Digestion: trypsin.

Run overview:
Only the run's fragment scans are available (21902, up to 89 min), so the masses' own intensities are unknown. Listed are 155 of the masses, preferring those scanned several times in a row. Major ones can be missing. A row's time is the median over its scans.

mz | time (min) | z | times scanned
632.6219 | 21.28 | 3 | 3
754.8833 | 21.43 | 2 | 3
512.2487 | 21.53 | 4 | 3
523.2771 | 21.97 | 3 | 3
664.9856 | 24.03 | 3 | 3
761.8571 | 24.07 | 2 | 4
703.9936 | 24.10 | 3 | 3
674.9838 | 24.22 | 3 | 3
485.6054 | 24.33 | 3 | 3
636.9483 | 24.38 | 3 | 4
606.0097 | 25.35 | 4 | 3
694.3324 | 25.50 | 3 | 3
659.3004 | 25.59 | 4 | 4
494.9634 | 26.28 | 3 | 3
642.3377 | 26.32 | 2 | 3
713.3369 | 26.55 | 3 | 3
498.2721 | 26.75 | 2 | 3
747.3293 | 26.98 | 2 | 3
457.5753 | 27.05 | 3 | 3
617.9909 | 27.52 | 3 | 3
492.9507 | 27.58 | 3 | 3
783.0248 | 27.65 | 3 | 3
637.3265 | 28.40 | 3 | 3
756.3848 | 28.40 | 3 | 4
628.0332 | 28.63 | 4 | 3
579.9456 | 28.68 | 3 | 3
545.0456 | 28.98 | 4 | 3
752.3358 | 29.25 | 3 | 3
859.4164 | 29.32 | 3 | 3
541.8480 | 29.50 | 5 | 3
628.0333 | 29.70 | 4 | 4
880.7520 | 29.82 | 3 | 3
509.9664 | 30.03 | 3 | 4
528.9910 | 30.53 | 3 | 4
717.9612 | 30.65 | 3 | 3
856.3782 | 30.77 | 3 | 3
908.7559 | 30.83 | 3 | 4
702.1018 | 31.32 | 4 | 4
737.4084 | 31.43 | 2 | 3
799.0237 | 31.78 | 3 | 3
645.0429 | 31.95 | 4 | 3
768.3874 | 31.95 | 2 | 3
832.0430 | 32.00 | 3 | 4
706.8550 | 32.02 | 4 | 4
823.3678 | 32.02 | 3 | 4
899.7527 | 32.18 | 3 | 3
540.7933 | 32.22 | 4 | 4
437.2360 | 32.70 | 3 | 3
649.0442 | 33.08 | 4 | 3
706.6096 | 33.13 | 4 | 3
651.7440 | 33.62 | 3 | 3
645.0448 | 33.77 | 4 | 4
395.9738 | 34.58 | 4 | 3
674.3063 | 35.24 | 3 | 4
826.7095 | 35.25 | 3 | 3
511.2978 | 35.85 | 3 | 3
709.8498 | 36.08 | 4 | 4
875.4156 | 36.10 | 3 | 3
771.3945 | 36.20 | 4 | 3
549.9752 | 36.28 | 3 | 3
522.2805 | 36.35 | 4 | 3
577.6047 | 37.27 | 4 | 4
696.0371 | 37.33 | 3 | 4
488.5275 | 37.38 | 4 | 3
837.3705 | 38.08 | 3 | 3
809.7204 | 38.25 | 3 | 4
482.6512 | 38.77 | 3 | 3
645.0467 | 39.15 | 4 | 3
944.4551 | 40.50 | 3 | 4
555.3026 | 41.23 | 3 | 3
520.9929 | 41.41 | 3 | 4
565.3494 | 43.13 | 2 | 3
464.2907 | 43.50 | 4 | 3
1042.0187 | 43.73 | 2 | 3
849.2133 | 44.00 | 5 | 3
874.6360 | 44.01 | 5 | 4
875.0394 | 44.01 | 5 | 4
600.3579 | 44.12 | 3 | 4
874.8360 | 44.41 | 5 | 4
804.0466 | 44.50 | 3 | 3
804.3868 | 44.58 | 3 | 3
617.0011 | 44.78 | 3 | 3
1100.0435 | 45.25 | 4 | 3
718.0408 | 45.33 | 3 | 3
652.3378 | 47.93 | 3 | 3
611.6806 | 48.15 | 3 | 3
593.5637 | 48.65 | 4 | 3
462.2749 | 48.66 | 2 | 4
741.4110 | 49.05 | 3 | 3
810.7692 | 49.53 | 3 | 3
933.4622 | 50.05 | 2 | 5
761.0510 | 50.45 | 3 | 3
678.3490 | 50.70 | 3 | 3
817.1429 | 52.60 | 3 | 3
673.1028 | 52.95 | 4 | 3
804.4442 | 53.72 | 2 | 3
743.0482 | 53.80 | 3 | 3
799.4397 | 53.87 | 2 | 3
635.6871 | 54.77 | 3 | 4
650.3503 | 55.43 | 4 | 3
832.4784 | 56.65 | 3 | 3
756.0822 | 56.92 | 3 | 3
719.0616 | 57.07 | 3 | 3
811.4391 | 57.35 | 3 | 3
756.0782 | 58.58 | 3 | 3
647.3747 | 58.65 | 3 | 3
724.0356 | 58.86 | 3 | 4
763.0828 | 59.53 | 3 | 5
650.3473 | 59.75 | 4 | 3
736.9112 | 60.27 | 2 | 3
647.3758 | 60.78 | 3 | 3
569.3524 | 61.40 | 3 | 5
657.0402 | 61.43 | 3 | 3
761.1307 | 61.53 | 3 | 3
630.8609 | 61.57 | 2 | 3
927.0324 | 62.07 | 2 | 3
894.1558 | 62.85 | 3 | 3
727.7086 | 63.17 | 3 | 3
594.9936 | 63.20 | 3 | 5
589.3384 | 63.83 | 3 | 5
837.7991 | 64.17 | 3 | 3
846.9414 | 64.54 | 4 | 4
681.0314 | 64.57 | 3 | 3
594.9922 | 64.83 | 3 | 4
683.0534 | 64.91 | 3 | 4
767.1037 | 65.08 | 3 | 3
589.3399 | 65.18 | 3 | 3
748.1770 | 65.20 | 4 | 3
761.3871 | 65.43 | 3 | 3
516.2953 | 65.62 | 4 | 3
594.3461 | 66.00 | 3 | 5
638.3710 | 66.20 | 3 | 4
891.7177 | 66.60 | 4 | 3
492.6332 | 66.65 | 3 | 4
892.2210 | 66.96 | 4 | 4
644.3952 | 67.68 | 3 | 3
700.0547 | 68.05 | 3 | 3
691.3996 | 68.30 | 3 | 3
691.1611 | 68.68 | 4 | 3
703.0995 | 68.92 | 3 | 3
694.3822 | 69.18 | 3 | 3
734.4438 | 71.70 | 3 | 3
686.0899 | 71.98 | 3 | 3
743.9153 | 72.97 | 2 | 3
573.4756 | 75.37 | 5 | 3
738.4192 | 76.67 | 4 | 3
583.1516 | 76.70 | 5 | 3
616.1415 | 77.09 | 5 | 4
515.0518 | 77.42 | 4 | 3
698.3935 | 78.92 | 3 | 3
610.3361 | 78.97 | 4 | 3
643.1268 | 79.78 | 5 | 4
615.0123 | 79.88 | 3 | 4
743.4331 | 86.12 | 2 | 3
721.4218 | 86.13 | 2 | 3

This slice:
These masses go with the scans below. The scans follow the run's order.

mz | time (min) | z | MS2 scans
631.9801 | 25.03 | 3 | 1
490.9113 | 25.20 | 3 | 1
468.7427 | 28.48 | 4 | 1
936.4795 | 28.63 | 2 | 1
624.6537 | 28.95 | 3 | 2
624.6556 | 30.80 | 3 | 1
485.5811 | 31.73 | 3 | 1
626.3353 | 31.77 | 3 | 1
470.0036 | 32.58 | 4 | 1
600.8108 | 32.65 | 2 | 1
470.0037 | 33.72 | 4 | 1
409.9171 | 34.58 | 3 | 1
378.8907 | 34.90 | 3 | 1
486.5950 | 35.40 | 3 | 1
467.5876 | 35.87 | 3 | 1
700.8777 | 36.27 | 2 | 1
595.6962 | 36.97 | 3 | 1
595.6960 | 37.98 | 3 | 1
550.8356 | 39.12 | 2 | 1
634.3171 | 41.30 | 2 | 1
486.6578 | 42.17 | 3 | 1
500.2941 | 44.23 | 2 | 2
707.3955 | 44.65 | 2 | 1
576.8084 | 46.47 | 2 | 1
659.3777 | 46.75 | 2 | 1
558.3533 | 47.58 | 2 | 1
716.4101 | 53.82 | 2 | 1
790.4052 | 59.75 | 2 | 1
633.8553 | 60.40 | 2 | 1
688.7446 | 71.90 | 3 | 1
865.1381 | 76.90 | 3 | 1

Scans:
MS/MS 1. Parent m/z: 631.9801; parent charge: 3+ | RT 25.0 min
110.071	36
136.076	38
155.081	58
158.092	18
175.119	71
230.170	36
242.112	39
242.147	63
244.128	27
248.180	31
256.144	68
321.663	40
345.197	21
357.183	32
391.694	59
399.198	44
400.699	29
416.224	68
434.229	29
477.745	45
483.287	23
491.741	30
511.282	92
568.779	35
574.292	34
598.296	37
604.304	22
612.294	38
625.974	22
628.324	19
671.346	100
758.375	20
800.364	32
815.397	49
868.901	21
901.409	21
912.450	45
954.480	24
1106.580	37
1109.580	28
Candidate sequences:
  [TMT6plex]-DRSGYSSPGSPGTPGSR - 99%
Explained peaks:
110.071	36 <?>
136.076	38 <imm(Y)>
155.081	58 <internal PG>
158.092	18 <y1-NH3+>
175.119	71 <y1+>
230.170	36 <tag ion>
242.112	39 <internal SPG>
242.147	63 <b2-H2O++>
244.128	27 <?>
248.180	31 <?>
256.144	68 <?>
321.663	40 <?>
345.197	21 <b1+>
357.183	32 <?>
391.694	59 <?>
399.198	44 <y4-NH3+>
400.699	29 <?>
416.224	68 <y4+>
434.229	29 <?>
477.745	45 <?>
483.287	23 <b2-H2O+>
491.741	30 <b7++>
511.282	92 <?>
568.779	35 <b9++>
574.292	34 <y6+>
598.296	37 <?>
604.304	22 <?>
612.294	38 <b10++>
625.974	22 <precursor-H2O+++>
628.324	19 <b4-NH3+>
671.346	100 <y7+>
758.375	20 <y8+>
800.364	32 <?>
815.397	49 <y9+>
868.901	21 <?>
901.409	21 <?>
912.450	45 <y10+>
954.480	24 <?>
1106.580	37 <?>
1109.580	28 <?>

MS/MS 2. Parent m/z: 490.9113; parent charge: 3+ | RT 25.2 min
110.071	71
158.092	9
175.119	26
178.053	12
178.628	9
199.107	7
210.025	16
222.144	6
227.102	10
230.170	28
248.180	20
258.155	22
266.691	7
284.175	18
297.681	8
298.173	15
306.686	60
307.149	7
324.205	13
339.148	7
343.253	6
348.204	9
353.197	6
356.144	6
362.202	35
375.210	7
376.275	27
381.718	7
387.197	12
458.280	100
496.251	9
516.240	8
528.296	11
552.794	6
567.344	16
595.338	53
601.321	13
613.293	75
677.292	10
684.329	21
Candidate sequences:
  [TMT6plex]-LDHQAPEEM[Oxidation]R - 99%
Explained peaks:
110.071	71 <imm(H)>
158.092	9 <y1-NH3+>
175.119	26 <y1+>
178.053	12 <?>
178.628	9 <?>
199.107	7 <internal PE-CO>
210.025	16 <?>
222.144	6 <?>
227.102	10 <internal PE>
230.170	28 <tag ion>
248.180	20 <?>
258.155	22 <y2-CH4SO+>
266.691	7 <?>
284.175	18 <?>
297.681	8 <?>
298.173	15 <b3++>
306.686	60 <?>
307.149	7 <y5-CH4SO++>
324.205	13 <?>
339.148	7 <y5++>
343.253	6 <b1+>
348.204	9 <?>
353.197	6 <b4-H2O++>
356.144	6 <internal PEE>
362.202	35 <b4++>
375.210	7 <?>
376.275	27 <?>
381.718	7 <?>
387.197	12 <y3-CH4SO+>
458.280	100 <b2+>
496.251	9 <?>
516.240	8 <y4-CH4SO+>
528.296	11 <?>
552.794	6 <?>
567.344	16 <a3+>
595.338	53 <b3+>
601.321	13 <?>
613.293	75 <y5-CH4SO+>
677.292	10 <y5+>
684.329	21 <y6-CH4SO+>

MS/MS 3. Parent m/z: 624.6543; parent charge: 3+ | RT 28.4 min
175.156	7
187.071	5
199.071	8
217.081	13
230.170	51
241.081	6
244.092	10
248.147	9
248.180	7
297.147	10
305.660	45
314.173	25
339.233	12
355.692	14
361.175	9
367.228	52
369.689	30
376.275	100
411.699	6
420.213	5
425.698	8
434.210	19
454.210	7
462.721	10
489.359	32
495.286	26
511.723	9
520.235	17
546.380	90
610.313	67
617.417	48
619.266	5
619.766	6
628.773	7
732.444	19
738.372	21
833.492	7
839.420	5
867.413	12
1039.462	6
Candidate sequences:
  [TMT6plex]-HQDQEGDTDAGLK[TMT6plex] - 99%
Explained peaks:
175.156	7 <?>
187.071	5 <internal EG>
199.071	8 <internal DT-H2O>
217.081	13 <internal DT>
230.170	51 <tag ion>
241.081	6 <?>
244.092	10 <internal QD>
248.147	9 <b2++>
248.180	7 <?>
297.147	10 <b3-NH3++>
305.660	45 <b3++>
314.173	25 <?>
339.233	12 <a1+>
355.692	14 <?>
361.175	9 <b4-NH3++>
367.228	52 <b1+>
369.689	30 <b4++>
376.275	100 <y1+>
411.699	6 <?>
420.213	5 <?>
425.698	8 <b5-NH3++>
434.210	19 <b5++>
454.210	7 <b6-NH3++>
462.721	10 <b6++>
489.359	32 <y2+>
495.286	26 <b2+>
511.723	9 <b7-NH3++>
520.235	17 <b7++>
546.380	90 <y3+>
610.313	67 <b3+>
617.417	48 <y4+>
619.266	5 <b9-H2O++>
619.766	6 <b9-H2O++ M+1>
628.773	7 <?>
732.444	19 <y5+>
738.372	21 <b4+>
833.492	7 <y6+>
839.420	5 <a5+>
867.413	12 <b5+>
1039.462	6 <b7+>

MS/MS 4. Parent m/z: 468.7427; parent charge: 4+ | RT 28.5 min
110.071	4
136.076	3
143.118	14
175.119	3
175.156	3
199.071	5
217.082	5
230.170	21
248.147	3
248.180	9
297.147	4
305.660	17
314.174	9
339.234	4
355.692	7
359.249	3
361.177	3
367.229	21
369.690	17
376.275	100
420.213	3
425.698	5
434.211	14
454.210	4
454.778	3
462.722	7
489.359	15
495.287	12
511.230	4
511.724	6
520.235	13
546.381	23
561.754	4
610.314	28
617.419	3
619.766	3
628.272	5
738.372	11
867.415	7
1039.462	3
The same neutral mass as scan 3, at another charge and at about the same time. The peaks in common include that scan's b5++, b6++, b7+, b7++, y1+, y2+, y3+ and y4+.
Candidate sequences:
  [TMT6plex]-HQDQEGDTDAGLK[TMT6plex] - 99%
Explained peaks:
110.071	4 <imm(H)>
136.076	3 <?>
143.118	14 <?>
175.119	3 <?>
175.156	3 <?>
199.071	5 <internal DT-H2O>
217.082	5 <internal DT>
230.170	21 <tag ion>
248.147	3 <b2++>
248.180	9 <?>
297.147	4 <b3-NH3++>
305.660	17 <b3++>
314.174	9 <?>
339.234	4 <a1+>
355.692	7 <?>
359.249	3 <y1-NH3+>
361.177	3 <b4-NH3++>
367.229	21 <b1+>
369.690	17 <b4++>
376.275	100 <y1+>
420.213	3 <?>
425.698	5 <b5-NH3++>
434.211	14 <b5++>
454.210	4 <b6-NH3++>
454.778	3 <?>
462.722	7 <b6++>
489.359	15 <y2+>
495.287	12 <b2+>
511.230	4 <b7-H2O++>
511.724	6 <b7-NH3++>
520.235	13 <b7++>
546.381	23 <y3+>
561.754	4 <b8-H2O++>
610.314	28 <b3+>
617.419	3 <y4+>
619.766	3 <?>
628.272	5 <b9++>
738.372	11 <b4+>
867.415	7 <b5+>
1039.462	3 <b7+>

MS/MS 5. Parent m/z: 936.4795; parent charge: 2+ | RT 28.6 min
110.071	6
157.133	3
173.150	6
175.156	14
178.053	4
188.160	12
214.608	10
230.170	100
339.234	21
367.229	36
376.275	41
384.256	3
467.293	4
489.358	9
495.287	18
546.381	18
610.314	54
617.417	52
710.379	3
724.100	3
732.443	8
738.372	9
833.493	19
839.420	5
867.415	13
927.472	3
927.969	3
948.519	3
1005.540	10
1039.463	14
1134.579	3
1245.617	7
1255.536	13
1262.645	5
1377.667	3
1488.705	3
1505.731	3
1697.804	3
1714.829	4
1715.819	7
Same neutral mass as scan 4, in a different charge state and at about the same time. Shared peaks include scan 4's b3+, b4+, b5+, b7+, y1+, y2+, y3+ and y4+.
Candidate sequences:
  [TMT6plex]-HQDQEGDTDAGLK[TMT6plex] - 99%
Explained peaks:
110.071	6 <imm(H)>
157.133	3 <?>
173.150	6 <?>
175.156	14 <?>
178.053	4 <?>
188.160	12 <?>
214.608	10 <?>
230.170	100 <tag ion>
339.234	21 <a1+>
367.229	36 <b1+>
376.275	41 <y1+>
384.256	3 <?>
467.293	4 <a2+>
489.358	9 <y2+>
495.287	18 <b2+>
546.381	18 <y3+>
610.314	54 <b3+>
617.417	52 <y4+>
710.379	3 <a4+>
724.100	3 <?>
732.443	8 <y5+>
738.372	9 <b4+>
833.493	19 <y6+>
839.420	5 <a5+>
867.415	13 <b5+>
927.472	3 <precursor-H2O++>
927.969	3 <precursor-NH3++>
948.519	3 <y7+>
1005.540	10 <y8+>
1039.463	14 <b7+>
1134.579	3 <y9+>
1245.617	7 <y10-NH3+>
1255.536	13 <b9+>
1262.645	5 <y10+>
1377.667	3 <y11+>
1488.705	3 <y12-NH3+>
1505.731	3 <y12+>
1697.804	3 <?>
1714.829	4 <?>
1715.819	7 <?>

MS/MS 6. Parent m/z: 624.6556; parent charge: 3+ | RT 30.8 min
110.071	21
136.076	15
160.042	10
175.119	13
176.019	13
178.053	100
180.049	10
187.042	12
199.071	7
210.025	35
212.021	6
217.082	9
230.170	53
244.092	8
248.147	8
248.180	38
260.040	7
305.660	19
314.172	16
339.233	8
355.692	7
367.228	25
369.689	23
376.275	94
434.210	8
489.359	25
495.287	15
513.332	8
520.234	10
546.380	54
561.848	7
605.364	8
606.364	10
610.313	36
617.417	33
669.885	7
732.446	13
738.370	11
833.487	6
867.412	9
The same neutral mass as scan 5, in a different charge state, but 2 min later. Recurring here: that scan's b4+, b5+, y1+, y2+, y3+, y4+, y5+ and y6+.
Candidate sequences:
  [TMT6plex]-HQDQEGDTDAGLK[TMT6plex] - 99%
Explained peaks:
110.071	21 <imm(H)>
136.076	15 <?>
160.042	10 <?>
175.119	13 <?>
176.019	13 <?>
178.053	100 <?>
180.049	10 <?>
187.042	12 <?>
199.071	7 <internal DT-H2O>
210.025	35 <?>
212.021	6 <?>
217.082	9 <internal DT>
230.170	53 <tag ion>
244.092	8 <internal QD>
248.147	8 <b2++>
248.180	38 <?>
260.040	7 <?>
305.660	19 <b3++>
314.172	16 <?>
339.233	8 <a1+>
355.692	7 <?>
367.228	25 <b1+>
369.689	23 <b4++>
376.275	94 <y1+>
434.210	8 <b5++>
489.359	25 <y2+>
495.287	15 <b2+>
513.332	8 <?>
520.234	10 <b7++>
546.380	54 <y3+>
561.848	7 <?>
605.364	8 <?>
606.364	10 <?>
610.313	36 <b3+>
617.417	33 <y4+>
669.885	7 <?>
732.446	13 <y5+>
738.370	11 <b4+>
833.487	6 <y6+>
867.412	9 <b5+>

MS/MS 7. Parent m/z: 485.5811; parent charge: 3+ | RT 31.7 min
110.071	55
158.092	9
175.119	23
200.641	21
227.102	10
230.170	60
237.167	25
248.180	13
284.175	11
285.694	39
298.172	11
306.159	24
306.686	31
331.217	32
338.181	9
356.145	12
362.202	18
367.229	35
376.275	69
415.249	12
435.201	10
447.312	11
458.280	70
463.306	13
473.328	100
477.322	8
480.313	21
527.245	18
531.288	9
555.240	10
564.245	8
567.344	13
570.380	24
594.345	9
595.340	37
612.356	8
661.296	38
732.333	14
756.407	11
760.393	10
Compared with scan 2, the neutral mass is about 15.99 Da lighter. Shared peaks include that scan's b2+, b3+, b3++, b4++ and y1+. Moved by the same mass: scan 2's y5+ to 661.296.
Candidate sequences:
  [TMT6plex]-LDHQAPEEMR - 99%
Explained peaks:
110.071	55 <imm(H)>
158.092	9 <y1-NH3+>
175.119	23 <y1+>
200.641	21 <?>
227.102	10 <?>
230.170	60 <tag ion>
237.167	25 <?>
248.180	13 <?>
284.175	11 <?>
285.694	39 <?>
298.172	11 <b3++>
306.159	24 <y2+>
306.686	31 <?>
331.217	32 <?>
338.181	9 <?>
356.145	12 <internal PEE>
362.202	18 <b4++>
367.229	35 <?>
376.275	69 <?>
415.249	12 <?>
435.201	10 <y3+>
447.312	11 <?>
458.280	70 <b2+>
463.306	13 <?>
473.328	100 <?>
477.322	8 <?>
480.313	21 <?>
527.245	18 <?>
531.288	9 <?>
555.240	10 <?>
564.245	8 <y4+>
567.344	13 <a3+>
570.380	24 <?>
594.345	9 <?>
595.340	37 <b3+>
612.356	8 <?>
661.296	38 <y5+>
732.333	14 <y6+>
756.407	11 <?>
760.393	10 <?>

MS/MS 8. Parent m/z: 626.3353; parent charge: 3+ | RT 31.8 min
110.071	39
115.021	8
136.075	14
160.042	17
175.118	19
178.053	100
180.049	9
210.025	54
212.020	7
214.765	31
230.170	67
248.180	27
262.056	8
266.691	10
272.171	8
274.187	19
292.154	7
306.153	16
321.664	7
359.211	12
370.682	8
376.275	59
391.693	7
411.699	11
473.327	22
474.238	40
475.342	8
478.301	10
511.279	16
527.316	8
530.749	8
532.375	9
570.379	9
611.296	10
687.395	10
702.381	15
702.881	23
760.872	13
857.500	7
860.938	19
Candidate sequences:
  [TMT6plex]-EDHAGTYGLGDRK[TMT6plex] - 99%
Explained peaks:
110.071	39 <imm(H)>
115.021	8 <?>
136.075	14 <imm(Y)>
160.042	17 <?>
175.118	19 <?>
178.053	100 <?>
180.049	9 <?>
210.025	54 <?>
212.020	7 <?>
214.765	31 <?>
230.170	67 <tag ion>
248.180	27 <?>
262.056	8 <?>
266.691	10 <y2++>
272.171	8 <?>
274.187	19 <?>
292.154	7 <?>
306.153	16 <b3++>
321.664	7 <?>
359.211	12 <b1+>
370.682	8 <?>
376.275	59 <y1+>
391.693	7 <?>
411.699	11 <b6-H2O++>
473.327	22 <?>
474.238	40 <b2+>
475.342	8 <?>
478.301	10 <?>
511.279	16 <?>
527.316	8 <?>
530.749	8 <b8++>
532.375	9 <y2+>
570.379	9 <?>
611.296	10 <b3+>
687.395	10 <y4-NH3+>
702.381	15 <y11++>
702.881	23 <y11++ M+1>
760.872	13 <?>
857.500	7 <y6-NH3+>
860.938	19 <?>

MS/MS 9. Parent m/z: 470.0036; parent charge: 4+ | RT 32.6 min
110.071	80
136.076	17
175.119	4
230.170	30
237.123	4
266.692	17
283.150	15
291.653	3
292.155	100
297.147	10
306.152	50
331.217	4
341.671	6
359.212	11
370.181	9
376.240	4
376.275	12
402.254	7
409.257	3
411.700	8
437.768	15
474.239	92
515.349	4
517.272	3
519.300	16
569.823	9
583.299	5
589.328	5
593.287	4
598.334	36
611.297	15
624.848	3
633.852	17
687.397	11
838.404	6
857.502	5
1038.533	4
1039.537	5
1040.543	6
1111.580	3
The same neutral mass as scan 8, at another charge. Shared peaks include that scan's b1+, b2+, b3+, b3++, y1+ and y2++.
Candidate sequences:
  [TMT6plex]-EDHAGTYGLGDRK[TMT6plex] - 99%
Explained peaks:
110.071	80 <imm(H)>
136.076	17 <imm(Y)>
175.119	4 <?>
230.170	30 <tag ion>
237.123	4 <?>
266.692	17 <y2++>
283.150	15 <?>
291.653	3 <?>
292.155	100 <?>
297.147	10 <b3-H2O++>
306.152	50 <b3++>
331.217	4 <a1+>
341.671	6 <b4++>
359.212	11 <b1+>
370.181	9 <b5++>
376.240	4 <?>
376.275	12 <y1+>
402.254	7 <?>
409.257	3 <y5++>
411.700	8 <b6-H2O++>
437.768	15 <y6++>
474.239	92 <b2+>
515.349	4 <y2-NH3+>
517.272	3 <?>
519.300	16 <y7++>
569.823	9 <y8++>
583.299	5 <a3+>
589.328	5 <y9-H2O++>
593.287	4 <b3-H2O+>
598.334	36 <y9++>
611.297	15 <b3+>
624.848	3 <y10-H2O++>
633.852	17 <y10++>
687.397	11 <y4-NH3+>
838.404	6 <?>
857.502	5 <y6-NH3+>
1038.533	4 <?>
1039.537	5 <?>
1040.543	6 <?>
1111.580	3 <?>

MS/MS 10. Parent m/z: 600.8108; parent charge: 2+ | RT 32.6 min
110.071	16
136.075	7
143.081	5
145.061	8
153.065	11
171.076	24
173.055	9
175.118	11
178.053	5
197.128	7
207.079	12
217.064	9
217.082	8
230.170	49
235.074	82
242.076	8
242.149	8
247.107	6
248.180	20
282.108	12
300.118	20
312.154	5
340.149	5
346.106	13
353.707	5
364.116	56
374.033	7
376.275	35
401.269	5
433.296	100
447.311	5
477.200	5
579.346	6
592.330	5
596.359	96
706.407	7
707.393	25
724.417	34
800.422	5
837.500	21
Candidate sequences:
  M[Oxidation]SELQYGK[TMT6plex] - 99%
Explained peaks:
110.071	16 <?>
136.075	7 <imm(Y)>
143.081	5 <?>
145.061	8 <?>
153.065	11 <?>
171.076	24 <b2-CH4SO+>
173.055	9 <?>
175.118	11 <?>
178.053	5 <?>
197.128	7 <?>
207.079	12 <a2+>
217.064	9 <b2-H2O+>
217.082	8 <internal SE>
230.170	49 <tag ion>
235.074	82 <b2+>
242.076	8 <?>
242.149	8 <internal LQ>
247.107	6 <?>
248.180	20 <?>
282.108	12 <?>
300.118	20 <b3-CH4SO+>
312.154	5 <?>
340.149	5 <?>
346.106	13 <b3-H2O+>
353.707	5 <?>
364.116	56 <b3+>
374.033	7 <?>
376.275	35 <y1+>
401.269	5 <?>
433.296	100 <y2+>
447.311	5 <?>
477.200	5 <b4+>
579.346	6 <?>
592.330	5 <?>
596.359	96 <y3+>
706.407	7 <y4-H2O+>
707.393	25 <y4-NH3+>
724.417	34 <y4+>
800.422	5 <?>
837.500	21 <y5+>

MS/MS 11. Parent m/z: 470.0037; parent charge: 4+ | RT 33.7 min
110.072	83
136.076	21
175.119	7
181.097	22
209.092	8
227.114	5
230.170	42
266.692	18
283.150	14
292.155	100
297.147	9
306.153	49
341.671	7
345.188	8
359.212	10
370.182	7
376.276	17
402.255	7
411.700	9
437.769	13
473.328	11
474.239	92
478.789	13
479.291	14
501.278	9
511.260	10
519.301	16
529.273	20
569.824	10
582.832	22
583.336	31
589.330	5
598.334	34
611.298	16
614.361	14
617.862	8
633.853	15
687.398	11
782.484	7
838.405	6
Same precursor as scan 9. The peaks in common include that scan's b5++, y1+, y2++, y6++, y7++, y8++, y9++ and y10++.
Candidate sequences:
  [TMT6plex]-EDHAGTYGLGDRK[TMT6plex] - 99%
Explained peaks:
110.072	83 <imm(H)>
136.076	21 <imm(Y)>
175.119	7 <?>
181.097	22 <?>
209.092	8 <?>
227.114	5 <?>
230.170	42 <tag ion>
266.692	18 <y2++>
283.150	14 <?>
292.155	100 <?>
297.147	9 <b3-H2O++>
306.153	49 <b3++>
341.671	7 <b4++>
345.188	8 <?>
359.212	10 <b1+>
370.182	7 <b5++>
376.276	17 <y1+>
402.255	7 <?>
411.700	9 <b6-H2O++>
437.769	13 <y6++>
473.328	11 <?>
474.239	92 <b2+>
478.789	13 <?>
479.291	14 <?>
501.278	9 <?>
511.260	10 <?>
519.301	16 <y7++>
529.273	20 <?>
569.824	10 <y8++>
582.832	22 <?>
583.336	31 <?>
589.330	5 <y9-H2O++>
598.334	34 <y9++>
611.298	16 <b3+>
614.361	14 <?>
617.862	8 <?>
633.853	15 <y10++>
687.398	11 <y4-NH3+>
782.484	7 <?>
838.405	6 <?>

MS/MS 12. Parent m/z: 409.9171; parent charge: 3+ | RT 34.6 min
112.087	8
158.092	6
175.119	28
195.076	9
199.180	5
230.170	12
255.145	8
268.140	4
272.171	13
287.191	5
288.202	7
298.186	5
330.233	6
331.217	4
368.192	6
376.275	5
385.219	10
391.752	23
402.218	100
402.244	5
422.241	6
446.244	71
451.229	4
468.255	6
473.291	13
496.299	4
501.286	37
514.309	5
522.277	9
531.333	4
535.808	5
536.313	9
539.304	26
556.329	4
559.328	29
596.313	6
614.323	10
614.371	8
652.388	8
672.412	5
Candidate sequences:
  [TMT6plex]-TDLIQRPR - 99%
Explained peaks:
112.087	8 <imm(R-NH3)>
158.092	6 <y1-NH3+>
175.119	28 <y1+>
195.076	9 <?>
199.180	5 <?>
230.170	12 <tag ion>
255.145	8 <y2-NH3+>
268.140	4 <?>
272.171	13 <y2+>
287.191	5 <?>
288.202	7 <?>
298.186	5 <?>
330.233	6 <?>
331.217	4 <b1+>
368.192	6 <?>
376.275	5 <?>
385.219	10 <?>
391.752	23 <y6++>
402.218	100 <?>
402.244	5 <?>
422.241	6 <?>
446.244	71 <b2+>
451.229	4 <?>
468.255	6 <?>
473.291	13 <?>
496.299	4 <?>
501.286	37 <?>
514.309	5 <?>
522.277	9 <?>
531.333	4 <a3+>
535.808	5 <?>
536.313	9 <?>
539.304	26 <y4-NH3+>
556.329	4 <y4+>
559.328	29 <b3+>
596.313	6 <?>
614.323	10 <?>
614.371	8 <precursor++>
652.388	8 <y5-NH3+>
672.412	5 <b4+>

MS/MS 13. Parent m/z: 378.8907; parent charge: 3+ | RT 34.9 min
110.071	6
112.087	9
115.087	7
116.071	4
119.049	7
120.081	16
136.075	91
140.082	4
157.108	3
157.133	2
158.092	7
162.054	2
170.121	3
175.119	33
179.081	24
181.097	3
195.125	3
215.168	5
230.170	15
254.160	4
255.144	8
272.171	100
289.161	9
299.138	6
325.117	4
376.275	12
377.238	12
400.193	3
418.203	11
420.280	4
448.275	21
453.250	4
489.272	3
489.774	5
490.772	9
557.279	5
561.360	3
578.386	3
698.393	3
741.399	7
Candidate sequences:
  [TMT6plex]-FAIREGGR - 99%
Explained peaks:
110.071	6 <?>
112.087	9 <imm(R-NH3)>
115.087	7 <?>
116.071	4 <?>
119.049	7 <?>
120.081	16 <imm(F)>
136.075	91 <?>
140.082	4 <?>
157.108	3 <y1-H2O+>
157.133	2 <?>
158.092	7 <y1-NH3+>
162.054	2 <?>
170.121	3 <?>
175.119	33 <y1+>
179.081	24 <?>
181.097	3 <?>
195.125	3 <?>
215.168	5 <?>
230.170	15 <tag ion>
254.160	4 <?>
255.144	8 <?>
272.171	100 <?>
289.161	9 <y3+>
299.138	6 <?>
325.117	4 <?>
376.275	12 <?>
377.238	12 <b1+>
400.193	3 <y4-H2O+>
418.203	11 <y4+>
420.280	4 <a2+>
448.275	21 <b2+>
453.250	4 <?>
489.272	3 <?>
489.774	5 <?>
490.772	9 <?>
557.279	5 <y5-NH3+>
561.360	3 <b3+>
578.386	3 <?>
698.393	3 <?>
741.399	7 <y7-NH3+>

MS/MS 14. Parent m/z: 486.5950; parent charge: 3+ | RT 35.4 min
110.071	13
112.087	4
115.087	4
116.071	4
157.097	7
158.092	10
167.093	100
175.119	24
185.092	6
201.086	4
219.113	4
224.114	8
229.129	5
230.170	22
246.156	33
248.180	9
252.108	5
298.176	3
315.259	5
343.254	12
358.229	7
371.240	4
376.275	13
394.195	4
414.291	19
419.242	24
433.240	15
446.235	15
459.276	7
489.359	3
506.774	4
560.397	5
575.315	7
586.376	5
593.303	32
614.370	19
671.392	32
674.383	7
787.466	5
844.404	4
Candidate sequences:
  [TMT6plex]-LAAEGH[Carbamidomethyl]FAEAR - 90%
Explained peaks:
110.071	13 <imm(H)>
112.087	4 <imm(R-NH3)>
115.087	4 <?>
116.071	4 <?>
157.097	7 <?>
158.092	10 <y1-NH3+>
167.093	100 <?>
175.119	24 <y1+>
185.092	6 <?>
201.086	4 <internal AE>
219.113	4 <internal FA>
224.114	8 <internal GH[Carbamidomethyl]-CO>
229.129	5 <y2-NH3+>
230.170	22 <tag ion>
246.156	33 <y2+>
248.180	9 <?>
252.108	5 <internal GH[Carbamidomethyl]>
298.176	3 <?>
315.259	5 <a1+>
343.254	12 <b1+>
358.229	7 <?>
371.240	4 <?>
376.275	13 <?>
394.195	4 <y6++>
414.291	19 <b2+>
419.242	24 <?>
433.240	15 <b6++>
446.235	15 <y4+>
459.276	7 <?>
489.359	3 <?>
506.774	4 <b7++>
560.397	5 <?>
575.315	7 <?>
586.376	5 <a4+>
593.303	32 <y5+>
614.370	19 <b4+>
671.392	32 <b5+>
674.383	7 <?>
787.466	5 <?>
844.404	4 <y7+>

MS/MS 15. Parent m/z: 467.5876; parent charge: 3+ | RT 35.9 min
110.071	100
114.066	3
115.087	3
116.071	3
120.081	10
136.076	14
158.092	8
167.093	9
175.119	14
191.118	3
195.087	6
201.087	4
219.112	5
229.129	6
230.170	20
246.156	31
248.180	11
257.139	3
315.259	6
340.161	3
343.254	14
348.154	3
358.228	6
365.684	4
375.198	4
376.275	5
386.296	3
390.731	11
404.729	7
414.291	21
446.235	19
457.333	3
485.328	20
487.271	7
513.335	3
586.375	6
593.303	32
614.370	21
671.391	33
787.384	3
Relative to scan 14, the neutral mass is about 57.02 Da lighter. Shared peaks include that scan's b1+, b2+, b4+, b5+, y1+, y2+, y4+ and y5+. Moved by the same mass, divided by the ion's charge: scan 14's b6++ to 404.729, y6++ to 365.684, y7+ to 787.384.
Candidate sequences:
  [TMT6plex]-LAAEGHFAEAR - 99%
Explained peaks:
110.071	100 <imm(H)>
114.066	3 <?>
115.087	3 <?>
116.071	3 <?>
120.081	10 <imm(F)>
136.076	14 <?>
158.092	8 <y1-NH3+>
167.093	9 <internal GH-CO>
175.119	14 <y1+>
191.118	3 <internal FA-CO>
195.087	6 <internal GH>
201.087	4 <internal AE>
219.112	5 <internal FA>
229.129	6 <y2-NH3+>
230.170	20 <tag ion>
246.156	31 <y2+>
248.180	11 <?>
257.139	3 <?>
315.259	6 <a1+>
340.161	3 <?>
343.254	14 <b1+>
348.154	3 <internal FAE>
358.228	6 <?>
365.684	4 <y6++>
375.198	4 <y3+>
376.275	5 <?>
386.296	3 <a2+>
390.731	11 <?>
404.729	7 <b6++>
414.291	21 <b2+>
446.235	19 <y4+>
457.333	3 <a3+>
485.328	20 <b3+>
487.271	7 <?>
513.335	3 <?>
586.375	6 <a4+>
593.303	32 <y5+>
614.370	21 <b4+>
671.391	33 <b5+>
787.384	3 <y7+>

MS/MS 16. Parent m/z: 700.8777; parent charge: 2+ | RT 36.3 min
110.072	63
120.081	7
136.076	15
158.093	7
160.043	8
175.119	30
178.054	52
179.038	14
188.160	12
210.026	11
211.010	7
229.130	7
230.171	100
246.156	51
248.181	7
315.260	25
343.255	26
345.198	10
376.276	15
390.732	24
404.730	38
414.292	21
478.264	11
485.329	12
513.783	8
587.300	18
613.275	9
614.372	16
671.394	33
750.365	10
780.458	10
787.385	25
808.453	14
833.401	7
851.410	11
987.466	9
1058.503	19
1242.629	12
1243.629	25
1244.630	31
The same neutral mass as scan 15, in a different charge state and at about the same time. Shared peaks include scan 15's b2+, b3+, b4+, b5+, b6++, y1+, y2+ and y7+.
Candidate sequences:
  [TMT6plex]-LAAEGHFAEAR - 99%
Explained peaks:
110.072	63 <imm(H)>
120.081	7 <imm(F)>
136.076	15 <?>
158.093	7 <y1-NH3+>
160.043	8 <?>
175.119	30 <y1+>
178.054	52 <?>
179.038	14 <?>
188.160	12 <?>
210.026	11 <?>
211.010	7 <?>
229.130	7 <y2-NH3+>
230.171	100 <tag ion>
246.156	51 <y2+>
248.181	7 <?>
315.260	25 <a1+>
343.255	26 <b1+>
345.198	10 <?>
376.276	15 <?>
390.732	24 <?>
404.730	38 <b6++>
414.292	21 <b2+>
478.264	11 <b7++>
485.329	12 <b3+>
513.783	8 <b8++>
587.300	18 <?>
613.275	9 <?>
614.372	16 <b4+>
671.394	33 <b5+>
750.365	10 <?>
780.458	10 <a6+>
787.385	25 <y7+>
808.453	14 <b6+>
833.401	7 <?>
851.410	11 <?>
987.466	9 <y9+>
1058.503	19 <y10+>
1242.629	12 <?>
1243.629	25 <?>
1244.630	31 <?>

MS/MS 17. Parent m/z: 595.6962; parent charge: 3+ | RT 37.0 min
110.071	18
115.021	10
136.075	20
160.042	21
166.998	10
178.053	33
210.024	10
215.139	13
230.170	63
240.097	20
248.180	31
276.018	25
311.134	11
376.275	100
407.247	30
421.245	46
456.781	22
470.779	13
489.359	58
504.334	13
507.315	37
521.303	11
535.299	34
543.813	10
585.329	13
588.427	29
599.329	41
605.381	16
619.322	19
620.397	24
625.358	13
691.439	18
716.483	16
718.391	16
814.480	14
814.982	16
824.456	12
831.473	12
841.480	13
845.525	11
Candidate sequences:
  [TMT6plex]-RQQAQVEQVLK[TMT6plex] - 99%
Explained peaks:
110.071	18 <?>
115.021	10 <?>
136.075	20 <?>
160.042	21 <?>
166.998	10 <?>
178.053	33 <?>
210.024	10 <?>
215.139	13 <?>
230.170	63 <tag ion>
240.097	20 <?>
248.180	31 <?>
276.018	25 <?>
311.134	11 <?>
376.275	100 <y1+>
407.247	30 <?>
421.245	46 <b5++>
456.781	22 <?>
470.779	13 <b6++>
489.359	58 <y2+>
504.334	13 <?>
507.315	37 <?>
521.303	11 <?>
535.299	34 <b7++>
543.813	10 <?>
585.329	13 <?>
588.427	29 <y3+>
599.329	41 <b8++>
605.381	16 <?>
619.322	19 <?>
620.397	24 <?>
625.358	13 <b3-NH3+>
691.439	18 <?>
716.483	16 <y4+>
718.391	16 <?>
814.480	14 <?>
814.982	16 <?>
824.456	12 <b5-NH3+>
831.473	12 <?>
841.480	13 <b5+>
845.525	11 <y5+>

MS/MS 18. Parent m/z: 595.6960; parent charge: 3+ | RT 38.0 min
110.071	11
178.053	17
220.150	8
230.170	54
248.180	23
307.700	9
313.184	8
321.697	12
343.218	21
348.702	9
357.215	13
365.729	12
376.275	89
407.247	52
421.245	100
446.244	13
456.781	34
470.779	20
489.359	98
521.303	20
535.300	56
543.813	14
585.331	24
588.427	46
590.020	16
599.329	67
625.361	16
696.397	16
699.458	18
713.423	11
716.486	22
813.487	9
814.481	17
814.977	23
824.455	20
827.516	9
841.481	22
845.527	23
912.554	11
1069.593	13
Same precursor as scan 17. Recurring here: that scan's b6++, b7++, b8++, y1+, y2+, y3+, y4+ and y5+.
Candidate sequences:
  [TMT6plex]-RQQAQVEQVLK[TMT6plex] - 99%
Explained peaks:
110.071	11 <?>
178.053	17 <?>
220.150	8 <?>
230.170	54 <tag ion>
248.180	23 <?>
307.700	9 <?>
313.184	8 <b3-NH3++>
321.697	12 <b3++>
343.218	21 <?>
348.702	9 <b4-NH3++>
357.215	13 <b4++>
365.729	12 <?>
376.275	89 <y1+>
407.247	52 <?>
421.245	100 <b5++>
446.244	13 <?>
456.781	34 <?>
470.779	20 <b6++>
489.359	98 <y2+>
521.303	20 <?>
535.300	56 <b7++>
543.813	14 <?>
585.331	24 <?>
588.427	46 <y3+>
590.020	16 <precursor-NH3+++>
599.329	67 <b8++>
625.361	16 <b3-NH3+>
696.397	16 <b4-NH3+>
699.458	18 <y4-NH3+>
713.423	11 <b4+>
716.486	22 <y4+>
813.487	9 <a5+>
814.481	17 <?>
814.977	23 <?>
824.455	20 <b5-NH3+>
827.516	9 <y5-H2O+>
841.481	22 <b5+>
845.527	23 <y5+>
912.554	11 <?>
1069.593	13 <b7+>

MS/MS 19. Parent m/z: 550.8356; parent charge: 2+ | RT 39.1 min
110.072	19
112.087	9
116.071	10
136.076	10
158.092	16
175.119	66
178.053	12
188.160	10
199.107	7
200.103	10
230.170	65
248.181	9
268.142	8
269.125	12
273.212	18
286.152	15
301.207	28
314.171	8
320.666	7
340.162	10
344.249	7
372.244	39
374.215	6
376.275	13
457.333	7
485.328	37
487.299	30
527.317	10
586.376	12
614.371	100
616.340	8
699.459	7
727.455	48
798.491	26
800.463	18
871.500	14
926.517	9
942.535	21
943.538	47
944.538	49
Candidate sequences:
  [TMT6plex]-AAIELAQR - 99%
Explained peaks:
110.072	19 <?>
112.087	9 <imm(R-NH3)>
116.071	10 <?>
136.076	10 <?>
158.092	16 <y1-NH3+>
175.119	66 <y1+>
178.053	12 <?>
188.160	10 <?>
199.107	7 <?>
200.103	10 <internal AQ>
230.170	65 <tag ion>
248.181	9 <?>
268.142	8 <?>
269.125	12 <?>
273.212	18 <a1+>
286.152	15 <y2-NH3+>
301.207	28 <b1+>
314.171	8 <internal AIE>
320.666	7 <?>
340.162	10 <?>
344.249	7 <a2+>
372.244	39 <b2+>
374.215	6 <y3+>
376.275	13 <?>
457.333	7 <a3+>
485.328	37 <b3+>
487.299	30 <y4+>
527.317	10 <?>
586.376	12 <a4+>
614.371	100 <b4+>
616.340	8 <y5+>
699.459	7 <a5+>
727.455	48 <b5+>
798.491	26 <b6+>
800.463	18 <y7+>
871.500	14 <?>
926.517	9 <?>
942.535	21 <?>
943.538	47 <?>
944.538	49 <?>

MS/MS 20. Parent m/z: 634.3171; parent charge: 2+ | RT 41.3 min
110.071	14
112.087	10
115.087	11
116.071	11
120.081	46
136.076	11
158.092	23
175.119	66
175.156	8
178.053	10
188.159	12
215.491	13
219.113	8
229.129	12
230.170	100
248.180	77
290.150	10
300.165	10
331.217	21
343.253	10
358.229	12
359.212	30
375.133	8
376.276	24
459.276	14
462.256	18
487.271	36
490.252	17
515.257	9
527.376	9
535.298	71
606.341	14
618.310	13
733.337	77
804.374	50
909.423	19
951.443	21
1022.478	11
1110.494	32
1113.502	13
Candidate sequences:
  [TMT6plex]-EMQDAFAAR - 99%
Explained peaks:
110.071	14 <?>
112.087	10 <imm(R-NH3)>
115.087	11 <?>
116.071	11 <?>
120.081	46 <imm(F)>
136.076	11 <?>
158.092	23 <y1-NH3+>
175.119	66 <y1+>
175.156	8 <?>
178.053	10 <?>
188.159	12 <?>
215.491	13 <?>
219.113	8 <internal AF>
229.129	12 <y2-NH3+>
230.170	100 <tag ion>
248.180	77 <?>
290.150	10 <internal AFA>
300.165	10 <y3-NH3+>
331.217	21 <a1+>
343.253	10 <?>
358.229	12 <?>
359.212	30 <b1+>
375.133	8 <internal MQD>
376.276	24 <?>
459.276	14 <?>
462.256	18 <a2+>
487.271	36 <?>
490.252	17 <b2+>
515.257	9 <?>
527.376	9 <?>
535.298	71 <y5+>
606.341	14 <?>
618.310	13 <b3+>
733.337	77 <b4+>
804.374	50 <b5+>
909.423	19 <y8+>
951.443	21 <b6+>
1022.478	11 <b7+>
1110.494	32 <?>
1113.502	13 <?>

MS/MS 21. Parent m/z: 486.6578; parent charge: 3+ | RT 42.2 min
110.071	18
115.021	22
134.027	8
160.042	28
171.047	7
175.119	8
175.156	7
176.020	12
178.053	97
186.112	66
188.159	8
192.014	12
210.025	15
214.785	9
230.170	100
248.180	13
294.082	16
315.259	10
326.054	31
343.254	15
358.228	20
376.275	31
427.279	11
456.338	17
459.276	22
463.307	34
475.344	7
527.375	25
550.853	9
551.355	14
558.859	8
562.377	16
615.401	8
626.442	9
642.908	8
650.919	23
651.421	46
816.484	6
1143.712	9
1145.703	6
Candidate sequences:
  [TMT6plex]-LIAVNRVSK[TMT6plex] - 99%
Explained peaks:
110.071	18 <?>
115.021	22 <?>
134.027	8 <?>
160.042	28 <?>
171.047	7 <?>
175.119	8 <?>
175.156	7 <?>
176.020	12 <?>
178.053	97 <?>
186.112	66 <?>
188.159	8 <?>
192.014	12 <?>
210.025	15 <?>
214.785	9 <?>
230.170	100 <tag ion>
248.180	13 <?>
294.082	16 <?>
315.259	10 <a1+>
326.054	31 <?>
343.254	15 <b1+>
358.228	20 <?>
376.275	31 <y1+>
427.279	11 <?>
456.338	17 <b2+>
459.276	22 <?>
463.307	34 <y2+>
475.344	7 <?>
527.375	25 <b3+>
550.853	9 <?>
551.355	14 <?>
558.859	8 <?>
562.377	16 <y3+>
615.401	8 <?>
626.442	9 <b4+>
642.908	8 <?>
650.919	23 <?>
651.421	46 <?>
816.484	6 <?>
1143.712	9 <?>
1145.703	6 <?>

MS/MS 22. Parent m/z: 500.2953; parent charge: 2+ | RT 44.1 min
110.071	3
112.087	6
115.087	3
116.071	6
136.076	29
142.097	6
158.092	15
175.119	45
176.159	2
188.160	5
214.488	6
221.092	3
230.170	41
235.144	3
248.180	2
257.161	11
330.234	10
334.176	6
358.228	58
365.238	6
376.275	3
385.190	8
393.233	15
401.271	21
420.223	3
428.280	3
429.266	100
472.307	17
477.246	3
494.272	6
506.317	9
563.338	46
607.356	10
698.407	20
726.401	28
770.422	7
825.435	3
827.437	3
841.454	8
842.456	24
Candidate sequences: not identified

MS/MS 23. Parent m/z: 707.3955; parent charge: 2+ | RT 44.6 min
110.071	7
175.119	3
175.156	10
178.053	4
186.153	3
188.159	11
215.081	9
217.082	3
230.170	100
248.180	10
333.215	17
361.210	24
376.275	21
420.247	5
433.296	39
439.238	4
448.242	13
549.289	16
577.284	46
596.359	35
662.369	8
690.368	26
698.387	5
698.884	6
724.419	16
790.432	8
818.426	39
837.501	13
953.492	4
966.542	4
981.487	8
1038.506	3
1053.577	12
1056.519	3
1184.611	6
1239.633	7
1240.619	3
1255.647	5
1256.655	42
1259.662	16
Against scan 10, this peptide measures about 213.17 Da heavier. Shared peaks include that scan's y1+, y2+, y3+, y4+ and y5+. Moved by the same mass: scan 10's b2+ to 448.242, b3+ to 577.284, b4+ to 690.368.
Candidate sequences:
  [TMT6plex]-MSELQYGK[TMT6plex] - 99%
Explained peaks:
110.071	7 <?>
175.119	3 <?>
175.156	10 <?>
178.053	4 <?>
186.153	3 <?>
188.159	11 <?>
215.081	9 <?>
217.082	3 <internal SE>
230.170	100 <tag ion>
248.180	10 <?>
333.215	17 <a1+>
361.210	24 <b1+>
376.275	21 <y1+>
420.247	5 <a2+>
433.296	39 <y2+>
439.238	4 <?>
448.242	13 <b2+>
549.289	16 <a3+>
577.284	46 <b3+>
596.359	35 <y3+>
662.369	8 <a4+>
690.368	26 <b4+>
698.387	5 <precursor-H2O++>
698.884	6 <precursor-NH3++>
724.419	16 <y4+>
790.432	8 <a5+>
818.426	39 <b5+>
837.501	13 <y5+>
953.492	4 <a6+>
966.542	4 <y6+>
981.487	8 <b6+>
1038.506	3 <b7+>
1053.577	12 <y7+>
1056.519	3 <?>
1184.611	6 <?>
1239.633	7 <?>
1240.619	3 <?>
1255.647	5 <?>
1256.655	42 <?>
1259.662	16 <?>

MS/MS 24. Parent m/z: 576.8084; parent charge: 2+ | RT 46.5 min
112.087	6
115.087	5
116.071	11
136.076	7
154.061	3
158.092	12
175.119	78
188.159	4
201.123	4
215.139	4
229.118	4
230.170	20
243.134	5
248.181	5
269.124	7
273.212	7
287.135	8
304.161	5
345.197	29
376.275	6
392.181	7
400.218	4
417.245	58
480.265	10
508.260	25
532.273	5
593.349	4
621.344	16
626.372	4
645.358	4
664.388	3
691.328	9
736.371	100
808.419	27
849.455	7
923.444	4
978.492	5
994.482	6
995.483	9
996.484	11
Candidate sequences:
  [TMT6plex]-DYLDIER - 99%
Explained peaks:
112.087	6 <imm(R-NH3)>
115.087	5 <?>
116.071	11 <?>
136.076	7 <imm(Y)>
154.061	3 <?>
158.092	12 <y1-NH3+>
175.119	78 <y1+>
188.159	4 <?>
201.123	4 <internal LD-CO>
215.139	4 <internal IE-CO>
229.118	4 <internal LD>
230.170	20 <tag ion>
243.134	5 <internal IE>
248.181	5 <?>
269.124	7 <?>
273.212	7 <?>
287.135	8 <y2-NH3+>
304.161	5 <y2+>
345.197	29 <b1+>
376.275	6 <?>
392.181	7 <internal YLD>
400.218	4 <y3-NH3+>
417.245	58 <y3+>
480.265	10 <a2+>
508.260	25 <b2+>
532.273	5 <y4+>
593.349	4 <a3+>
621.344	16 <b3+>
626.372	4 <?>
645.358	4 <y5+>
664.388	3 <?>
691.328	9 <?>
736.371	100 <b4+>
808.419	27 <y6+>
849.455	7 <b5+>
923.444	4 <?>
978.492	5 <b6+>
994.482	6 <?>
995.483	9 <?>
996.484	11 <?>

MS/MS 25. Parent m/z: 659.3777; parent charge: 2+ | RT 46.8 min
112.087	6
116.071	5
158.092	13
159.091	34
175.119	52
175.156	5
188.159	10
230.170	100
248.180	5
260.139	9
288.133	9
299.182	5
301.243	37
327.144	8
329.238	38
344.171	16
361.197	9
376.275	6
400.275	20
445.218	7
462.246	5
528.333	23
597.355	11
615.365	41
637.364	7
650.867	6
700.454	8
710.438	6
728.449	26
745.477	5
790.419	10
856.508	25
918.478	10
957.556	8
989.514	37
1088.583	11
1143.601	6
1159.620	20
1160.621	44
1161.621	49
Candidate sequences:
  [TMT6plex]-VAQSLQTWR - 99%
Explained peaks:
112.087	6 <imm(R-NH3)>
116.071	5 <?>
158.092	13 <y1-NH3+>
159.091	34 <imm(W)>
175.119	52 <y1+>
175.156	5 <?>
188.159	10 <?>
230.170	100 <tag ion>
248.180	5 <?>
260.139	9 <internal TW-CO>
288.133	9 <internal TW>
299.182	5 <?>
301.243	37 <a1+>
327.144	8 <?>
329.238	38 <b1+>
344.171	16 <y2-NH3+>
361.197	9 <y2+>
376.275	6 <?>
400.275	20 <b2+>
445.218	7 <y3-NH3+>
462.246	5 <y3+>
528.333	23 <b3+>
597.355	11 <b4-H2O+>
615.365	41 <b4+>
637.364	7 <?>
650.867	6 <precursor-NH3++>
700.454	8 <a5+>
710.438	6 <b5-H2O+>
728.449	26 <b5+>
745.477	5 <?>
790.419	10 <y6+>
856.508	25 <b6+>
918.478	10 <y7+>
957.556	8 <b7+>
989.514	37 <y8+>
1088.583	11 <?>
1143.601	6 <?>
1159.620	20 <?>
1160.621	44 <?>
1161.621	49 <?>

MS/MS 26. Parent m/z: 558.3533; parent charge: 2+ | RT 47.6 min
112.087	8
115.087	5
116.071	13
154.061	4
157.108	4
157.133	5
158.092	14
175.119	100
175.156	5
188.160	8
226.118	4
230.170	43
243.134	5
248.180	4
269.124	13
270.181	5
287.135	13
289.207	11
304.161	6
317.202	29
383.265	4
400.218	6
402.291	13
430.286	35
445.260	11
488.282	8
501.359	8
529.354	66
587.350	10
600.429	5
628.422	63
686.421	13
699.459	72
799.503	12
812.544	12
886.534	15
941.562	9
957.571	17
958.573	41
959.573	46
Candidate sequences:
  [TMT6plex]-SIVVAIER - 99%
Explained peaks:
112.087	8 <imm(R-NH3)>
115.087	5 <?>
116.071	13 <?>
154.061	4 <?>
157.108	4 <y1-H2O+>
157.133	5 <?>
158.092	14 <y1-NH3+>
175.119	100 <y1+>
175.156	5 <?>
188.160	8 <?>
226.118	4 <?>
230.170	43 <tag ion>
243.134	5 <internal IE>
248.180	4 <?>
269.124	13 <?>
270.181	5 <internal VVA>
287.135	13 <y2-NH3+>
289.207	11 <a1+>
304.161	6 <y2+>
317.202	29 <b1+>
383.265	4 <internal IVVA>
400.218	6 <y3-NH3+>
402.291	13 <a2+>
430.286	35 <b2+>
445.260	11 <?>
488.282	8 <y4+>
501.359	8 <a3+>
529.354	66 <b3+>
587.350	10 <y5+>
600.429	5 <a4+>
628.422	63 <b4+>
686.421	13 <y6+>
699.459	72 <b5+>
799.503	12 <y7+>
812.544	12 <b6+>
886.534	15 <?>
941.562	9 <?>
957.571	17 <?>
958.573	41 <?>
959.573	46 <?>

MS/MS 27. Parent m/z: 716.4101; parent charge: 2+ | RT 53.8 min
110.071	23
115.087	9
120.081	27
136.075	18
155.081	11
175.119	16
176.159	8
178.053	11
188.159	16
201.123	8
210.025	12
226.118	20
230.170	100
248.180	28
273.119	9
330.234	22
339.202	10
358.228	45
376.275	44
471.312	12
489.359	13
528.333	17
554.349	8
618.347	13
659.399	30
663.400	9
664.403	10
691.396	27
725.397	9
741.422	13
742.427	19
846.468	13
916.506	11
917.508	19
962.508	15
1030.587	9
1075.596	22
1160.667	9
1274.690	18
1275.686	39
Candidate sequences:
  [TMT6plex]-QLGYPGALLRD - 80%
  something unlisted - 20%
Explained peaks:
110.071	23 <?>
115.087	9 <?>
120.081	27 <?>
136.075	18 <imm(Y)>
155.081	11 <?>
175.119	16 <?>
176.159	8 <?>
178.053	11 <?>
188.159	16 <?>
201.123	8 <?>
210.025	12 <?>
226.118	20 <internal PGA>
230.170	100 <tag ion>
248.180	28 <?>
273.119	9 <y2-NH3+>
330.234	22 <a1+>
339.202	10 <internal PGAL>
358.228	45 <b1+>
376.275	44 <?>
471.312	12 <b2+>
489.359	13 <?>
528.333	17 <b3+>
554.349	8 <?>
618.347	13 <?>
659.399	30 <?>
663.400	9 <a4+>
664.403	10 <?>
691.396	27 <b4+>
725.397	9 <?>
741.422	13 <y7+>
742.427	19 <?>
846.468	13 <?>
916.506	11 <b7+>
917.508	19 <?>
962.508	15 <?>
1030.587	9 <?>
1075.596	22 <?>
1160.667	9 <?>
1274.690	18 <?>
1275.686	39 <?>

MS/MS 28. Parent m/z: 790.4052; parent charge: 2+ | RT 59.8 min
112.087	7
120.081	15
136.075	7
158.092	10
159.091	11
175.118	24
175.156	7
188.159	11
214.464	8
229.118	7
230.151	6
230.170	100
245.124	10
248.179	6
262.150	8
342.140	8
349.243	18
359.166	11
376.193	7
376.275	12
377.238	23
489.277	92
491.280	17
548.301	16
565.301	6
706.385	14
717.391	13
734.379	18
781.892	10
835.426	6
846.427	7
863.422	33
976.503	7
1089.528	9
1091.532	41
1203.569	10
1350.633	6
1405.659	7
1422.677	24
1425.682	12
Candidate sequences:
  [TMT6plex]-FNGWELDINSR - 99%
Explained peaks:
112.087	7 <imm(R-NH3)>
120.081	15 <imm(F)>
136.075	7 <?>
158.092	10 <y1-NH3+>
159.091	11 <imm(W)>
175.118	24 <y1+>
175.156	7 <?>
188.159	11 <?>
214.464	8 <?>
229.118	7 <internal LD>
230.151	6 <?>
230.170	100 <tag ion>
245.124	10 <y2-NH3+>
248.179	6 <?>
262.150	8 <y2+>
342.140	8 <?>
349.243	18 <a1+>
359.166	11 <y3-NH3+>
376.193	7 <y3+>
376.275	12 <?>
377.238	23 <b1+>
489.277	92 <y4+>
491.280	17 <b2+>
548.301	16 <b3+>
565.301	6 <?>
706.385	14 <a4+>
717.391	13 <y6+>
734.379	18 <b4+>
781.892	10 <precursor-NH3++>
835.426	6 <a5+>
846.427	7 <y7+>
863.422	33 <b5+>
976.503	7 <b6+>
1089.528	9 <y9+>
1091.532	41 <b7+>
1203.569	10 <y10+>
1350.633	6 <?>
1405.659	7 <?>
1422.677	24 <?>
1425.682	12 <?>

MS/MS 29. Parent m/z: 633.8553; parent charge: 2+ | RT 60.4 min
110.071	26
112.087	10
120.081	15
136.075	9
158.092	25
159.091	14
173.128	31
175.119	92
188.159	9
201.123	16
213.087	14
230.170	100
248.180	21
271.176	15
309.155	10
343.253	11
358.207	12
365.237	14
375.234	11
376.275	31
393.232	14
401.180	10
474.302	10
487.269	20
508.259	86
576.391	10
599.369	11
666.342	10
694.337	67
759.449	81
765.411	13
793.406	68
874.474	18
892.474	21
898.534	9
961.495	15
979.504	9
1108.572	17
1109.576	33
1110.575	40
Candidate sequences:
  [TMT6plex]-YDWVVSLR - 99%
Explained peaks:
110.071	26 <?>
112.087	10 <imm(R-NH3)>
120.081	15 <?>
136.075	9 <imm(Y)>
158.092	25 <y1-NH3+>
159.091	14 <imm(W)>
173.128	31 <internal SL-CO>
175.119	92 <y1+>
188.159	9 <?>
201.123	16 <internal SL>
213.087	14 <?>
230.170	100 <tag ion>
248.180	21 <?>
271.176	15 <y2-NH3+>
309.155	10 <?>
343.253	11 <?>
358.207	12 <y3-NH3+>
365.237	14 <a1+>
375.234	11 <y3+>
376.275	31 <?>
393.232	14 <b1+>
401.180	10 <internal DWV>
474.302	10 <y4+>
487.269	20 <?>
508.259	86 <b2+>
576.391	10 <?>
599.369	11 <?>
666.342	10 <a3+>
694.337	67 <b3+>
759.449	81 <y6+>
765.411	13 <a4+>
793.406	68 <b4+>
874.474	18 <y7+>
892.474	21 <b5+>
898.534	9 <?>
961.495	15 <b6-H2O+>
979.504	9 <b6+>
1108.572	17 <?>
1109.576	33 <?>
1110.575	40 <?>

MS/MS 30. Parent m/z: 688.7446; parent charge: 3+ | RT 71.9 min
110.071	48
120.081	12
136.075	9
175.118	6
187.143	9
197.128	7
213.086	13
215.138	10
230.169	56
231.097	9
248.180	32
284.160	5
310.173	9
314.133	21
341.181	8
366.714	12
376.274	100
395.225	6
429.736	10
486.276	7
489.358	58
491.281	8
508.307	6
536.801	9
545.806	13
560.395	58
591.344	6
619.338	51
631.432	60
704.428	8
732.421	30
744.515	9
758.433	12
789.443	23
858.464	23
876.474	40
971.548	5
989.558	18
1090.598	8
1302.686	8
Candidate sequences:
  [TMT6plex]-FNQIGSLTETLAAIK[TMT6plex] - 99%
Explained peaks:
110.071	48 <?>
120.081	12 <imm(F)>
136.075	9 <?>
175.118	6 <?>
187.143	9 <internal LT-CO>
197.128	7 <internal LT-H2O>
213.086	13 <internal TE-H2O>
215.138	10 <internal LT>
230.169	56 <tag ion>
231.097	9 <internal TE>
248.180	32 <?>
284.160	5 <?>
310.173	9 <?>
314.133	21 <?>
341.181	8 <?>
366.714	12 <?>
376.274	100 <y1+>
395.225	6 <?>
429.736	10 <?>
486.276	7 <?>
489.358	58 <y2+>
491.281	8 <b2+>
508.307	6 <?>
536.801	9 <?>
545.806	13 <?>
560.395	58 <y3+>
591.344	6 <a3+>
619.338	51 <b3+>
631.432	60 <y4+>
704.428	8 <a4+>
732.421	30 <b4+>
744.515	9 <y5+>
758.433	12 <?>
789.443	23 <b5+>
858.464	23 <b6-H2O+>
876.474	40 <b6+>
971.548	5 <b7-H2O+>
989.558	18 <b7+>
1090.598	8 <b8+>
1302.686	8 <b10-H2O+>

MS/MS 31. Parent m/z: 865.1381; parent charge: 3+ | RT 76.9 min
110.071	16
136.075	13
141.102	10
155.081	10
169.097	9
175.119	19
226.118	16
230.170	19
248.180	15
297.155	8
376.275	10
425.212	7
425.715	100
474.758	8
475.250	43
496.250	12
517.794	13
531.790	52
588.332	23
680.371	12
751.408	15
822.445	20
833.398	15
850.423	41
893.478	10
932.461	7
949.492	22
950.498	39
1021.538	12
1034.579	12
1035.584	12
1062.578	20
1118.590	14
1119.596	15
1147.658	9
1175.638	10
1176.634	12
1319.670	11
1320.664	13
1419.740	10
Candidate sequences:
  [TMT6plex]-RDAYDVLIVGSGPAGAAAAIYSAR - 99%
Explained peaks:
110.071	16 <?>
136.075	13 <imm(Y)>
141.102	10 <internal PA-CO>
155.081	10 <internal GP>
169.097	9 <internal PA>
175.119	19 <y1+>
226.118	16 <internal GPA>
230.170	19 <tag ion>
248.180	15 <?>
297.155	8 <internal PAGA>
376.275	10 <?>
425.212	7 <?>
425.715	100 <b5++>
474.758	8 <?>
475.250	43 <b6++>
496.250	12 <y4+>
517.794	13 <?>
531.790	52 <b7++>
588.332	23 <b8++>
680.371	12 <y6+>
751.408	15 <y7+>
822.445	20 <y8+>
833.398	15 <b5-NH3+>
850.423	41 <b5+>
893.478	10 <y9+>
932.461	7 <b6-NH3+>
949.492	22 <b6+>
950.498	39 <y10+>
1021.538	12 <y11+>
1034.579	12 <a7+>
1035.584	12 <a7+ M+1>
1062.578	20 <b7+>
1118.590	14 <y12+>
1119.596	15 <y12+ M+1>
1147.658	9 <?>
1175.638	10 <?>
1176.634	12 <?>
1319.670	11 <y15+>
1320.664	13 <y15+ M+1>
1419.740	10 <?>

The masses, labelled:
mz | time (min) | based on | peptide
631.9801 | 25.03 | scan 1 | [TMT6plex]-DRSGYSSPGSPGTPGSR
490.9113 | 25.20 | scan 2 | [TMT6plex]-LDHQAPEEM[Oxidation]R
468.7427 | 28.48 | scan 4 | [TMT6plex]-HQDQEGDTDAGLK[TMT6plex]
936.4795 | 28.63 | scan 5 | [TMT6plex]-HQDQEGDTDAGLK[TMT6plex]
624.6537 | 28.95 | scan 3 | [TMT6plex]-HQDQEGDTDAGLK[TMT6plex]
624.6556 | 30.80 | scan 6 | [TMT6plex]-HQDQEGDTDAGLK[TMT6plex]
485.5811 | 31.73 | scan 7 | [TMT6plex]-LDHQAPEEMR
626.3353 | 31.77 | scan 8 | [TMT6plex]-EDHAGTYGLGDRK[TMT6plex]
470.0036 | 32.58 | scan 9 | [TMT6plex]-EDHAGTYGLGDRK[TMT6plex]
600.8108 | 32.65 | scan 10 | M[Oxidation]SELQYGK[TMT6plex]
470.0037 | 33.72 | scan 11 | [TMT6plex]-EDHAGTYGLGDRK[TMT6plex]
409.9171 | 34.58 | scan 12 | [TMT6plex]-TDLIQRPR
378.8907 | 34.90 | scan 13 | [TMT6plex]-FAIREGGR
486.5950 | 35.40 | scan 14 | [TMT6plex]-LAAEGH[Carbamidomethyl]FAEAR
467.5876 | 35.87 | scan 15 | [TMT6plex]-LAAEGHFAEAR
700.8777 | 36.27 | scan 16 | [TMT6plex]-LAAEGHFAEAR
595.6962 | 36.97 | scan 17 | [TMT6plex]-RQQAQVEQVLK[TMT6plex]
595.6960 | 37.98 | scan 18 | [TMT6plex]-RQQAQVEQVLK[TMT6plex]
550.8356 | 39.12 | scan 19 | [TMT6plex]-AAIELAQR
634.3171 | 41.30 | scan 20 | [TMT6plex]-EMQDAFAAR
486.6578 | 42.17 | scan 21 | [TMT6plex]-LIAVNRVSK[TMT6plex]
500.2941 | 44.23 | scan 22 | unassigned
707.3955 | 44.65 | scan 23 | [TMT6plex]-MSELQYGK[TMT6plex]
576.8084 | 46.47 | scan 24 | [TMT6plex]-DYLDIER
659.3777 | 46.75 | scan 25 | [TMT6plex]-VAQSLQTWR
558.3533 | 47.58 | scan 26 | [TMT6plex]-SIVVAIER
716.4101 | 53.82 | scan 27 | [TMT6plex]-QLGYPGALLRD (uncertain)
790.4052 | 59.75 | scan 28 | [TMT6plex]-FNGWELDINSR
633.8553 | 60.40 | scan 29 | [TMT6plex]-YDWVVSLR
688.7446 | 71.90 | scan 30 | [TMT6plex]-FNQIGSLTETLAAIK[TMT6plex]
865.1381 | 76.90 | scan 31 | [TMT6plex]-RDAYDVLIVGSGPAGAAAAIYSAR